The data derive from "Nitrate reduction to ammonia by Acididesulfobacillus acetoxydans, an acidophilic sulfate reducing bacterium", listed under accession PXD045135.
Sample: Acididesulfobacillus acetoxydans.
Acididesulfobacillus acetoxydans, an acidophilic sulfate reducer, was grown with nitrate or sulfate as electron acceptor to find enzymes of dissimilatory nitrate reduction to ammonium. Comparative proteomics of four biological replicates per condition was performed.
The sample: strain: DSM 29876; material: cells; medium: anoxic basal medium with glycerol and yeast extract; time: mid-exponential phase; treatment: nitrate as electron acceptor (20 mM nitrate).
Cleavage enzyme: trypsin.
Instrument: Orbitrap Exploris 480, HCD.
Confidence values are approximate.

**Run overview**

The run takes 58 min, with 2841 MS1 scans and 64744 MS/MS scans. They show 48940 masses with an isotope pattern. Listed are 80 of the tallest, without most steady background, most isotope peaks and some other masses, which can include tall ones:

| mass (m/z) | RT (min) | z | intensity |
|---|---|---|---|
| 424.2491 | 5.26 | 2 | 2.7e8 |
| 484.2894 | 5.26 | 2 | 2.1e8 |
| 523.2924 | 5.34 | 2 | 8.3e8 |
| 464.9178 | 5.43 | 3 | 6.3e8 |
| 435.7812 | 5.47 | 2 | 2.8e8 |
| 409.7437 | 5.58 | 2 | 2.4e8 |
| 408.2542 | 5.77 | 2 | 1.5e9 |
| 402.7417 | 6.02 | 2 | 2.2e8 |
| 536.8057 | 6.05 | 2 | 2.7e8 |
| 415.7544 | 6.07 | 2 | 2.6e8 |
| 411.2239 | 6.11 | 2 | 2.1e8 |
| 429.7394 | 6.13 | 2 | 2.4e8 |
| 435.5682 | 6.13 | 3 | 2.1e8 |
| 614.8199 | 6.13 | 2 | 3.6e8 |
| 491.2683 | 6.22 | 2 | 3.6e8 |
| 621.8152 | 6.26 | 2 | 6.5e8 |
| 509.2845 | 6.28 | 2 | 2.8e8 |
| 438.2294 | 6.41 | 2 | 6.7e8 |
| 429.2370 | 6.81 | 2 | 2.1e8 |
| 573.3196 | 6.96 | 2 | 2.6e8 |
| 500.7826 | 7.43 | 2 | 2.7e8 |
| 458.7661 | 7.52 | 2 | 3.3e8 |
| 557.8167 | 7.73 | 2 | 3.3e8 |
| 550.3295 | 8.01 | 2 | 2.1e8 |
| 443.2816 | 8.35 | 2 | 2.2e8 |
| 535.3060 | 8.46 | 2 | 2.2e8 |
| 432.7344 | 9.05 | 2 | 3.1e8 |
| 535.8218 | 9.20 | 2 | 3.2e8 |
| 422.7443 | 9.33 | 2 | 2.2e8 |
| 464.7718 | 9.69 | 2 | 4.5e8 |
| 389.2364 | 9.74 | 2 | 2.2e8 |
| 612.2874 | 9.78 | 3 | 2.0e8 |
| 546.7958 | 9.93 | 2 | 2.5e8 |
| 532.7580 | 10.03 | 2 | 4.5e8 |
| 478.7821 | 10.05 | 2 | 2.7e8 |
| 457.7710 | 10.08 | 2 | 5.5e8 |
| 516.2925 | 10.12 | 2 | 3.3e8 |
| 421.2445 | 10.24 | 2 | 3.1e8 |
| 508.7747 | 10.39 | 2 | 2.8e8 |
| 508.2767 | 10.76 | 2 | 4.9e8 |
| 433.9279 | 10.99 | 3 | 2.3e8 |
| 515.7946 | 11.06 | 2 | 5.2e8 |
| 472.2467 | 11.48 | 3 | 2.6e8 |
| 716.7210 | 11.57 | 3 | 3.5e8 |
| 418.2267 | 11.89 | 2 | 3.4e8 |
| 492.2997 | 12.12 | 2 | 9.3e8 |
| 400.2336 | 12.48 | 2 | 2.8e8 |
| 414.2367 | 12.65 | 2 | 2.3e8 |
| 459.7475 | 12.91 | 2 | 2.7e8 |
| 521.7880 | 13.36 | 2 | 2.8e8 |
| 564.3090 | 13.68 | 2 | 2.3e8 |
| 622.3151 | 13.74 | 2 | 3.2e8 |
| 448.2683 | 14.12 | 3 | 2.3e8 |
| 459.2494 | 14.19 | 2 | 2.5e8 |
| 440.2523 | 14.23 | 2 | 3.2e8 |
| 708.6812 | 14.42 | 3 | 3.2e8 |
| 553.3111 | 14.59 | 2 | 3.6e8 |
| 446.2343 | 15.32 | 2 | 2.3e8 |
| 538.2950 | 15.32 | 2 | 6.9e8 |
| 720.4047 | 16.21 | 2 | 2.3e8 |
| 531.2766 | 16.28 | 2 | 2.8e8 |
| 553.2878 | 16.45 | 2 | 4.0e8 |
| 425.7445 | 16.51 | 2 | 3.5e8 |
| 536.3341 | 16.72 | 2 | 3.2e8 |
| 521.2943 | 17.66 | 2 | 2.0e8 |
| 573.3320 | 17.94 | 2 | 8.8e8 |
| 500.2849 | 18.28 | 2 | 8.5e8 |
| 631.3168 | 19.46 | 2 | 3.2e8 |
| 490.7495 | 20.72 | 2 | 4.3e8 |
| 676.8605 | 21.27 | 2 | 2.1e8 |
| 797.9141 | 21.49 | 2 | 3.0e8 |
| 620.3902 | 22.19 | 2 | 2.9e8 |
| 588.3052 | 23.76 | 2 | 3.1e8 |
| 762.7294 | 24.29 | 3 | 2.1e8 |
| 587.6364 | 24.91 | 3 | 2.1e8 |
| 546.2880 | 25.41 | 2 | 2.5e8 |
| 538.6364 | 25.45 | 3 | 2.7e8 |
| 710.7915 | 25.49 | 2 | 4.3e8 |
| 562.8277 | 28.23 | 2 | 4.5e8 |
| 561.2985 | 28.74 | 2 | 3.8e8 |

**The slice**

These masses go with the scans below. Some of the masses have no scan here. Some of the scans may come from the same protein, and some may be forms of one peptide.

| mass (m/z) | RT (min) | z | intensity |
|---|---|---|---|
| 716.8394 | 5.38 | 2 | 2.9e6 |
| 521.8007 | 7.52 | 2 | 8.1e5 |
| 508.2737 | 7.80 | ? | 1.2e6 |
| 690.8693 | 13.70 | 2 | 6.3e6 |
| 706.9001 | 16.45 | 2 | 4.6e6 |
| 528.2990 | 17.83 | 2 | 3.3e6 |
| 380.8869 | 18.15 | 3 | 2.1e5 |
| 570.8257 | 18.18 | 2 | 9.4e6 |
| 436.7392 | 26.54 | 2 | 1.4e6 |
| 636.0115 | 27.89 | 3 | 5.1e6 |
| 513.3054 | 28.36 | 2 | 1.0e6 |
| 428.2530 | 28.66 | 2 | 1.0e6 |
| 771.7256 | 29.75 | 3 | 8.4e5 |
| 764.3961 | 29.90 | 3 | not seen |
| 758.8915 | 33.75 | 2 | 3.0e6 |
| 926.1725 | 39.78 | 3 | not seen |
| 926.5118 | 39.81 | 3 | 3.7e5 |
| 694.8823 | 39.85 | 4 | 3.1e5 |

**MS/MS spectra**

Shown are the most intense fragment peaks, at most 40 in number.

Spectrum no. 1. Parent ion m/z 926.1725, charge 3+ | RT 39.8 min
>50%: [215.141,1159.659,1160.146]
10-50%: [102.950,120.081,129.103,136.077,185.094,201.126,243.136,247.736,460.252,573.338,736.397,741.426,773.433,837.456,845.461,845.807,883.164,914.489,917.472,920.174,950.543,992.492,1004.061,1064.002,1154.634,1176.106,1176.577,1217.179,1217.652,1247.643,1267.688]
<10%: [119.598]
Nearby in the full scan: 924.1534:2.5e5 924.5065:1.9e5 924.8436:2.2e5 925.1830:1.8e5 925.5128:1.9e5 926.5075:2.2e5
Possible identities:
1) EITDPTLKRPSAELAGFLTYLTPSR (confidence 90%)
Source protein: HPr kinase/phosphorylase (hprK, A0A8S0Y2Z1)
Fragment matches: immonium F (120.08); immonium Y (136.08); int PS (185.09); a2 (215.14); b2 (243.14); y4 (460.25); y5 (573.34); y6 (736.40); y7 (837.46); y23+++ (845.46); y24+++ (883.16); parent-H2O+++ (920.17); y8 (950.54); y18++ (1004.06); y10 (1154.63); y21++ (1159.66); y22++ (1217.18); y23++ (1267.69)

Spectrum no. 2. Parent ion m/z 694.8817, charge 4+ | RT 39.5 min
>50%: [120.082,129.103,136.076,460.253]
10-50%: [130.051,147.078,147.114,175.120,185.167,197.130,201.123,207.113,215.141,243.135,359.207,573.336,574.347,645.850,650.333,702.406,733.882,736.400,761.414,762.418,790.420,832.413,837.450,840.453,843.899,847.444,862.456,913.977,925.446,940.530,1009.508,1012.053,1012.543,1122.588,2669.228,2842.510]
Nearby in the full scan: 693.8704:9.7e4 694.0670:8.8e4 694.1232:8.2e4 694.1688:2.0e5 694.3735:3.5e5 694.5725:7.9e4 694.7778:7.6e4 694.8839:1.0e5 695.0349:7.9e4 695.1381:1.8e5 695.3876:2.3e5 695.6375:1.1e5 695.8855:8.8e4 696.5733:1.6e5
Same neutral mass as scan 1, at another charge and at about the same time. Recurring here: that scan's b2, y4, y5, y6 and y7.
Possible identities:
1) EITDPTLKRPSAELAGFLTYLTPSR (confidence 90%)
Source protein: HPr kinase/phosphorylase (hprK, A0A8S0Y2Z1)
Fragment matches: immonium F (120.08); immonium Y (136.08); y1 (175.12); a2 (215.14); b2 (243.14); y3 (359.21); y4 (460.25); y5 (573.34); y6 (736.40); y7 (837.45); b16++ (840.45); b19-H2O++ (1012.05); b19-NH3++ (1012.54)

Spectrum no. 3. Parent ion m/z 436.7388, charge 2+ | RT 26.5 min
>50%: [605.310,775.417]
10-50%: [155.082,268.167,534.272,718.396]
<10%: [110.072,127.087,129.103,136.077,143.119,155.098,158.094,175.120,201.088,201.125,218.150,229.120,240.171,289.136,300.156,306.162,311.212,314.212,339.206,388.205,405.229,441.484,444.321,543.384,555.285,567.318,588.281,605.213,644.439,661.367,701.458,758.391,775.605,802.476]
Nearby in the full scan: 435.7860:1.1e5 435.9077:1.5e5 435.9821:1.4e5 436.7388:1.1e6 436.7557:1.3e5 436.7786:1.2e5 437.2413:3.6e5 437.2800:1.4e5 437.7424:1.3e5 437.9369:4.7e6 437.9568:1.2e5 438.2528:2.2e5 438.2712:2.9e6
Possible identities: no reliable match

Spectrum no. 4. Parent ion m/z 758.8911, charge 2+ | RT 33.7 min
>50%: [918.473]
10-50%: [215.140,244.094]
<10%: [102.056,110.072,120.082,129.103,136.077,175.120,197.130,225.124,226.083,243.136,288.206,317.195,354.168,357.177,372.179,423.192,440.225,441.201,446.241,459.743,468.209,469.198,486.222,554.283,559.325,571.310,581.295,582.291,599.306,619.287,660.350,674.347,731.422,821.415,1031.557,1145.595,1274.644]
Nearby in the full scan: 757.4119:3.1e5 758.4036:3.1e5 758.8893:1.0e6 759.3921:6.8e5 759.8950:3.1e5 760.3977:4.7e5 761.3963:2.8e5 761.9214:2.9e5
Possible identities:
1) ELENLPFDLEAAR (confidence 99%)
Source protein: Radical SAM-linked protein (DEACI_0049, A0A8S0XUH5)
Fragment matches: a1 (102.06); immonium F (120.08); y1 (175.12); a2 (215.14); b2-H2O (225.12); int EN-H2O (226.08); b2 (243.14); int EN (244.09); y3 (317.20); b3-H2O (354.17); int LEN (357.18); b3 (372.18); y4 (446.24); y8++ (459.74); b4-H2O (468.21); b4-NH3 (469.20); b4 (486.22); y5 (559.33); a5 (571.31); b5-H2O (581.30); b5 (599.31); y6 (674.35); y7 (821.42); y8 (918.47); y9 (1031.56); y10 (1145.60); y11 (1274.64)

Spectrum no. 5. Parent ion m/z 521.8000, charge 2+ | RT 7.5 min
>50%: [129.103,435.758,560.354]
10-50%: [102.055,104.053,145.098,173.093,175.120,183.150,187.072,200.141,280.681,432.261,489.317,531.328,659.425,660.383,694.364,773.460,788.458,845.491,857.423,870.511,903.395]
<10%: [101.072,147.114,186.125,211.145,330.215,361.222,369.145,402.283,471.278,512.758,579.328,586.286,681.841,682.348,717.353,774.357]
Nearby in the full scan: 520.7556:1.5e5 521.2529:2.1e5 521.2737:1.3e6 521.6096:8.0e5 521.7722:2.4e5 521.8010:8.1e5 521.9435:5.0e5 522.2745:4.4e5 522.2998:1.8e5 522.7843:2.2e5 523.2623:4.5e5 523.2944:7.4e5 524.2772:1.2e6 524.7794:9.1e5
Possible identities:
1) TAPLEVREK (confidence 99%)
Source protein: Glutamyl-tRNA reductase (hemA, A0A8S0W3J2)
Fragment matches: immonium E (102.06); y1-H2O (129.10); a2 (145.10); y1 (147.11); b2 (173.09); y3 (432.26); y7++ (435.76); y8++ (471.28); y4 (531.33); y6 (773.46); y7 (870.51)
Apparently also in the isolation window: AKEEQMGEVASVRK [z=3] - b2 (200.14); y3 (402.28); y4 (489.32); y5 (560.35); b5 (586.29); y6 (659.43); y8 (845.49); b8 (903.40)

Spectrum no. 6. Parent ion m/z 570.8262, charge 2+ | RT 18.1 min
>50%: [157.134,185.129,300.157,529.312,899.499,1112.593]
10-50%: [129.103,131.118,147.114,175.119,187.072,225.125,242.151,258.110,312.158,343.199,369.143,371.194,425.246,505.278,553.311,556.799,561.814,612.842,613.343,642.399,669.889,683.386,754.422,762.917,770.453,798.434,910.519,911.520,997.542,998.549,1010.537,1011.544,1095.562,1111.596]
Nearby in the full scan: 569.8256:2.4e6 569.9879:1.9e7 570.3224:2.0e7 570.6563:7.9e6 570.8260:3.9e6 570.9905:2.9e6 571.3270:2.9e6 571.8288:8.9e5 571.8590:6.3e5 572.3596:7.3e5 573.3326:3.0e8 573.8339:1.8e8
Possible identities:
1) LQEQLPSGIR (confidence 99%)
Source protein: Radical SAM-linked protein (DEACI_0049, A0A8S0XUH5)
Fragment matches: y1 (175.12); b2-NH3 (225.13); b2 (242.15); a3 (343.20); b3 (371.19); y9-H2O++ (505.28); y5 (529.31); parent-H2O++ (561.81); y6 (642.40); y7 (770.45); y8 (899.50); y9-NH3 (1010.54)
Apparently also in the isolation window: IADALLNSGVADKVGHK [z=3] - y1 (147.11); b2 (185.13); b3 (300.16); y6 (683.39); y7 (754.42); b8 (798.43); y9 (910.52); y10 (997.54); y11 (1111.60)

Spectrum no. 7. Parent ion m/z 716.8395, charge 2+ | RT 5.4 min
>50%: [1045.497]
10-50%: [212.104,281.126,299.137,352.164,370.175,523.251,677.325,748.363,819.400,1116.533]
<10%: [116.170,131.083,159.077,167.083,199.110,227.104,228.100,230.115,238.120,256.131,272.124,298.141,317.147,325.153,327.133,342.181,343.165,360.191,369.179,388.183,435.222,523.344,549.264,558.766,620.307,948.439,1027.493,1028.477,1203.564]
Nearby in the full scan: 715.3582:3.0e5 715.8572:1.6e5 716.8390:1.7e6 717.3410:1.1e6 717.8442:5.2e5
Possible identities:
1) ASASAPEAAGANGSSGK (confidence 99%)
Source protein: Efflux transporter, RND family, MFP subunit (DEACI_0234, A0A8S0W1N3)
Fragment matches: a2 (131.08); b2 (159.08); int PE-CO (199.11); b3-H2O (212.10); int PE (227.10); b3 (230.12); int SAP-H2O (238.12); int SAP (256.13); int EAA (272.12); int APE (298.14); b4-H2O (299.14); b4 (317.15); y4-H2O (360.19); int APEA (369.18); b5-H2O (370.18); b5 (388.18); y5 (435.22); y12++ (523.25); y6 (549.26); y13++ (558.77); y7 (620.31); y8 (677.33); y9 (748.36); y10 (819.40); y11 (948.44); y12-H2O (1027.49); y12-NH3 (1028.48); y12 (1045.50); y13 (1116.53); y14 (1203.56)

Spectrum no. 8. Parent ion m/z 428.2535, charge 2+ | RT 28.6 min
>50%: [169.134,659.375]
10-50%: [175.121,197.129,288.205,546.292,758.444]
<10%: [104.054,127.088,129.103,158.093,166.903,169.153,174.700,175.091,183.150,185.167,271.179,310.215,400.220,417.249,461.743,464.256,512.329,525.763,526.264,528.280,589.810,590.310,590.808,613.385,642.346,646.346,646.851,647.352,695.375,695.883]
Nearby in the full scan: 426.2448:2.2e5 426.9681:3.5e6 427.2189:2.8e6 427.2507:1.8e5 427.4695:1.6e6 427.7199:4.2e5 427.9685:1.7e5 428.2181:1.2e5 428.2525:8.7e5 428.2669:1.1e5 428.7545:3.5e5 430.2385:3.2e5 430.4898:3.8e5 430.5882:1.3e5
Possible identities:
1) PVIEELR (confidence 99%)
Source protein: HPr kinase/phosphorylase (hprK, A0A8S0Y2Z1)
Fragment matches: y1-NH3 (158.09); a2 (169.13); y1 (175.12); b2 (197.13); y2-NH3 (271.18); y2 (288.21); b3 (310.22); y3-NH3 (400.22); y3 (417.25); y4-H2O (528.28); y4 (546.29); y5-NH3 (642.35); y5 (659.38); y6 (758.44)

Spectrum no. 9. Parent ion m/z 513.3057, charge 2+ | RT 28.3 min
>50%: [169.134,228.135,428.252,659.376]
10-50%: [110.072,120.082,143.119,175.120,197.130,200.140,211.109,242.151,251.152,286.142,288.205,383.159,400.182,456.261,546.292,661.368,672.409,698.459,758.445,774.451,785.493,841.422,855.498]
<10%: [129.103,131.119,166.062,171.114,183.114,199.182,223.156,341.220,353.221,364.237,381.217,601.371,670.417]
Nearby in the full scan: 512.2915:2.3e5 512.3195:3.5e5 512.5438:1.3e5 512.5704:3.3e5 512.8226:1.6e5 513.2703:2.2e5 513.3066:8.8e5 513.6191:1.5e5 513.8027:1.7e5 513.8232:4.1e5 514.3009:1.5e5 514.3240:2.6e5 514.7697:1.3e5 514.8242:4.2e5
Against scan 8, the neutral mass is about 170.10 Da heavier. Shared peaks include scan 8's y1, y2, y4, y5 and y6.
Possible identities:
1) GLPVIEELR (confidence 99%)
Source protein: HPr kinase/phosphorylase (hprK, A0A8S0Y2Z1)
Fragment matches: a2 (143.12); b2 (171.11); y1 (175.12); y2 (288.21); y7++ (428.25); y4 (546.29); y5 (659.38); y6 (758.45); y7 (855.50)

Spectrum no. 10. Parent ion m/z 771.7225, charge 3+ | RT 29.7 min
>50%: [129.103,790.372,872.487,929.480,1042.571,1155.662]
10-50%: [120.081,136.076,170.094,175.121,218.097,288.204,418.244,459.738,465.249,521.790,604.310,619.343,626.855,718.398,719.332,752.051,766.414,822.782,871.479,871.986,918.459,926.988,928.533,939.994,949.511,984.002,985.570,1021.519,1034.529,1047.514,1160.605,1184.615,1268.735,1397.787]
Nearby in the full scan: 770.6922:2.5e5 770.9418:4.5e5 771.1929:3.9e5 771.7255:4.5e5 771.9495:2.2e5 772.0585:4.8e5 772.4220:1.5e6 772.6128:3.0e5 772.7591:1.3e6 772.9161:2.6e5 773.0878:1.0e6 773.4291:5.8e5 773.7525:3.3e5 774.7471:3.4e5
Possible identities:
1) NMTNPISGQTLIESSVASGTVGK with a sodium ion in place of a proton (+21.982 Da) (unlocalised) (confidence 40%)
2) anything else (confidence 60%)
Source protein: Prepilin-type N-terminal cleavage/methylation domain protein (DEACI_1505, A0A8S0WG41), if the peptide is right
Fragment matches: y1-H2O (129.10); a2 (218.10); y7 (619.34); y8 (718.40); y19-NH3++ (918.46); y19++ (926.99); y20++ (984.00); y21++ (1034.53)

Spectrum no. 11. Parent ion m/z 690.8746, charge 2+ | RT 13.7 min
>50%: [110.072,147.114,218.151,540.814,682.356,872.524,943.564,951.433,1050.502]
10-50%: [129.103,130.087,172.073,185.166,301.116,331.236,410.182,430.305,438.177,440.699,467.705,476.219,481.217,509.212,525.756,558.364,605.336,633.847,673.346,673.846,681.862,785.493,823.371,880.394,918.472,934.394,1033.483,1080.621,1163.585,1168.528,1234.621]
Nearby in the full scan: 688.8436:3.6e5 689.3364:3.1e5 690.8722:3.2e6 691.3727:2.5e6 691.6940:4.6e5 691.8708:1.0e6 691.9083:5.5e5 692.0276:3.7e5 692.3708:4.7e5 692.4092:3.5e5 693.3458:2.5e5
Possible identities:
1) NGEHASNLGAVLAK (confidence 90%)
Source protein: Probable butyrate kinase (buk, A0A8S0VXN8)
Fragment matches: immonium H (110.07); y1-H2O (129.10); y1-NH3 (130.09); y1 (147.11); b2 (172.07); y2 (218.15); b3 (301.12); y3 (331.24); a4 (410.18); y4 (430.31); b4 (438.18); b9++ (440.70); b10-NH3++ (467.71); b10++ (476.22); a5 (481.22); b5 (509.21); b11++ (525.76); y11++ (540.81); y6 (558.36); y12++ (605.34); y13++ (633.85); parent-H2O++ (681.86); parent-NH3++ (682.36); y8 (785.49); b8 (823.37); y9 (872.52); b9 (880.39); y10 (943.56); b10 (951.43); b11-NH3 (1033.48); b11 (1050.50); y11 (1080.62); b12 (1163.59); b13 (1234.62)

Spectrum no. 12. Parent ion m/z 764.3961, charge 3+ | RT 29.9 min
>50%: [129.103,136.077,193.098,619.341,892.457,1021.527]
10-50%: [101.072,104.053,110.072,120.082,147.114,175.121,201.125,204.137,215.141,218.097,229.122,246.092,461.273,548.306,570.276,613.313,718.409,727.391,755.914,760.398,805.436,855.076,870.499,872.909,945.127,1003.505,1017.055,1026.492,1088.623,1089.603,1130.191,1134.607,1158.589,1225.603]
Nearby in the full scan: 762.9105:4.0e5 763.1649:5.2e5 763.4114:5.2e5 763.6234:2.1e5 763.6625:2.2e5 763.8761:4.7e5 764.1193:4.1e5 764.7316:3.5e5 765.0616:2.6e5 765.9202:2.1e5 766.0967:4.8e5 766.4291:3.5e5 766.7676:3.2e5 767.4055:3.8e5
Possible identities:
1) NMTNPISGQTLIESSVASGTVGK (confidence 99%)
Source protein: Prepilin-type N-terminal cleavage/methylation domain protein (DEACI_1505, A0A8S0WG41)
Fragment matches: immonium Q (101.07); immonium M (104.05); y1-H2O (129.10); y1 (147.11); y2 (204.14); a2 (218.10); b2 (246.09); y5 (461.27); y6 (548.31); y7 (619.34); y8 (718.41); y9 (805.44); y10 (892.46); y11-H2O (1003.51); y11 (1021.53); y12 (1134.61)

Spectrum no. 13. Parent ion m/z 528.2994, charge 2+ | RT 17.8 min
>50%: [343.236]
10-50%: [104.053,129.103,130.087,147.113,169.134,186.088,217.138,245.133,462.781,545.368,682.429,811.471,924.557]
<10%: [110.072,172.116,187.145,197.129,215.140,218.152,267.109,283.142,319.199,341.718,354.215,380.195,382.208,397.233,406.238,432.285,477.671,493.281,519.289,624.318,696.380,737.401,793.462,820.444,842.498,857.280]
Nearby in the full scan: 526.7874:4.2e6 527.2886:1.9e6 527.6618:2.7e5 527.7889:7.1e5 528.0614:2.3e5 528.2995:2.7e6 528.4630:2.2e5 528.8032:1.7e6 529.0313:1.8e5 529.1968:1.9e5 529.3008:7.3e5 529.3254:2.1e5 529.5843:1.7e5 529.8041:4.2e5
Possible identities:
1) MLEHLLTAK (confidence 99%)
Source protein: Probable butyrate kinase (buk, A0A8S0VXN8)
Fragment matches: immonium M (104.05); immonium H (110.07); y1-H2O (129.10); y1-NH3 (130.09); y1 (147.11); int LT-CO (187.15); int LT-H2O (197.13); int LT (215.14); a2 (217.14); y2 (218.15); b2 (245.13); int EH (267.11); y3 (319.20); y6++ (341.72); int LEH (380.20); y7-H2O++ (397.23); y7++ (406.24); y4 (432.29); y8++ (462.78); int LEHL (493.28); y5 (545.37); b5 (624.32); y6 (682.43); b6 (737.40); y7-H2O (793.46); y7 (811.47); b7-H2O (820.44); y8 (924.56)

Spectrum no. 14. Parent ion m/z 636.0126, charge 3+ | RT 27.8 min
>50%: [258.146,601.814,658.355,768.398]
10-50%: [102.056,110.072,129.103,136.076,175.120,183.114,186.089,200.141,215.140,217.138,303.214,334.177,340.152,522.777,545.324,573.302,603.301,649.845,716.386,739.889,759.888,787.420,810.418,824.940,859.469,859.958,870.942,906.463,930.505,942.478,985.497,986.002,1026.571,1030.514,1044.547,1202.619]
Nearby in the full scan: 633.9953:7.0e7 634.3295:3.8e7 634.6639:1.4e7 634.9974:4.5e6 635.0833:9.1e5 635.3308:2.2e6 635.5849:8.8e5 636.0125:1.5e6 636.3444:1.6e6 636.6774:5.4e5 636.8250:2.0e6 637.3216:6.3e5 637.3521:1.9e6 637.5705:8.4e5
Possible identities:
1) SGLLGYLGTNAGQEIEKR (confidence 99%)
Source protein: Probable butyrate kinase (buk, A0A8S0VXN8)
Fragment matches: immonium E (102.06); immonium Y (136.08); y1 (175.12); int NA (186.09); b3 (258.15); y2 (303.21); int LGY (334.18); y9++ (522.78); y10++ (573.30); y11++ (601.81); y12-NH3++ (649.85); y12++ (658.36); y13++ (739.89); y14-NH3++ (759.89); y14++ (768.40); y15++ (824.94); y7 (859.47); y8 (930.51); y9 (1044.55); y11 (1202.62)
Apparently also in the isolation window: ELDQALANWGR [z=2] - y5 (603.30); y6 (716.39); y7 (787.42); y9 (1030.51)

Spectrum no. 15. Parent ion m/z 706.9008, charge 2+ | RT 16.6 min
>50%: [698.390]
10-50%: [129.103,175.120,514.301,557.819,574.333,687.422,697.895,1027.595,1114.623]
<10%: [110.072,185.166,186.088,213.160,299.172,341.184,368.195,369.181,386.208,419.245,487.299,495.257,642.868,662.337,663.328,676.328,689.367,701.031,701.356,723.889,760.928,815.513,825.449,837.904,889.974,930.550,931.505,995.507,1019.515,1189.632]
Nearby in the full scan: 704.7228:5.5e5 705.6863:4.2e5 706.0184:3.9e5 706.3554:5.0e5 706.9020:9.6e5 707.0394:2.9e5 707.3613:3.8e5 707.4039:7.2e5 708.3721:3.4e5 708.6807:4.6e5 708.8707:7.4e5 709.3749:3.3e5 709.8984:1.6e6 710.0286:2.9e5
Possible identities:
1) QGLSPDKLSAVAAR (confidence 99%)
Source protein: Probable butyrate kinase (buk, A0A8S0VXN8)
Fragment matches: y1 (175.12); b2 (186.09); b3 (299.17); int PDK (341.18); b4-H2O (368.20); b4-NH3 (369.18); b4 (386.21); y5 (487.30); y10++ (514.30); y11++ (557.82); y6 (574.33); y13++ (642.87); y7 (687.42); parent-H2O++ (697.90); parent-NH3++ (698.39); y8 (815.51); y9 (930.55); y10 (1027.60); y11 (1114.62)

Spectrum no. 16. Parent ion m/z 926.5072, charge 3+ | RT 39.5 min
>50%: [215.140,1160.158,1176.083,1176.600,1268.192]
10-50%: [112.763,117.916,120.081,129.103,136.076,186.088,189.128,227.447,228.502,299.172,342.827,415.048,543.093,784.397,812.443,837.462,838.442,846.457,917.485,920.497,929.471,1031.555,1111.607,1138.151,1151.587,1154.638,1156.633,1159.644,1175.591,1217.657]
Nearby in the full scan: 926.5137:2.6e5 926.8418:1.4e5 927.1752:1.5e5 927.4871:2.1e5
Possible identities: not identified

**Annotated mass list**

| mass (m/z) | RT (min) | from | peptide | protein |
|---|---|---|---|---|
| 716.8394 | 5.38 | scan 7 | ASASAPEAAGANGSSGK | Efflux transporter, RND family, MFP subunit (A0A8S0W1N3) |
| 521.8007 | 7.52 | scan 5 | TAPLEVREK | hemA |
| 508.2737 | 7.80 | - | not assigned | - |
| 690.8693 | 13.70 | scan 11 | NGEHASNLGAVLAK | buk |
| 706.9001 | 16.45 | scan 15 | QGLSPDKLSAVAAR | buk |
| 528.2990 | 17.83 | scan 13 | MLEHLLTAK | buk |
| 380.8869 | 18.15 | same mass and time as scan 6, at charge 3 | LQEQLPSGIR | Radical SAM-linked protein (A0A8S0XUH5) |
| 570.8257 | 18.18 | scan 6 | LQEQLPSGIR | Radical SAM-linked protein (A0A8S0XUH5) |
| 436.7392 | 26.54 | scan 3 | not assigned | - |
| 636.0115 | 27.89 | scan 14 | SGLLGYLGTNAGQEIEKR | buk |
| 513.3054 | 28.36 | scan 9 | GLPVIEELR | hprK |
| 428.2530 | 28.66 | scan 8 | PVIEELR | hprK |
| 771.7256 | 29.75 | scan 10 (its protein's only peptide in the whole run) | NMTNPISGQTLIESSVASGTVGK and a sodium ion in place of a proton (+21.982 Da), position not fixed by the fragments (only a guess) | Prepilin-type N-terminal cleavage/methylation domain protein (A0A8S0WG41), if the peptide is right (rests on one peptide) |
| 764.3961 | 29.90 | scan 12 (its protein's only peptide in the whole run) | NMTNPISGQTLIESSVASGTVGK | Prepilin-type N-terminal cleavage/methylation domain protein (A0A8S0WG41) (rests on one peptide) |
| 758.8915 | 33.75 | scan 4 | ELENLPFDLEAAR | Radical SAM-linked protein (A0A8S0XUH5) |
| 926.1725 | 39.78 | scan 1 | EITDPTLKRPSAELAGFLTYLTPSR | hprK |
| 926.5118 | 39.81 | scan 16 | not assigned | - |
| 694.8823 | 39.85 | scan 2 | EITDPTLKRPSAELAGFLTYLTPSR | hprK |

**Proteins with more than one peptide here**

- Scans 1, 2, 8 and 9: 3 peptides of HPr kinase/phosphorylase (hprK, A0A8S0Y2Z1). These scans cover residues 25-49 and 89-97 of its 287 residues.
- Scans 4 and 6: 2 peptides of Radical SAM-linked protein (DEACI_0049, A0A8S0XUH5). These scans cover residues 82-91 and 198-210 of its 241 residues.
- Scans 11, 13, 14 and 15: 4 peptides of Probable butyrate kinase (buk, A0A8S0VXN8). These scans cover residues 60-73, 91-113 and 243-260 of its 351 residues.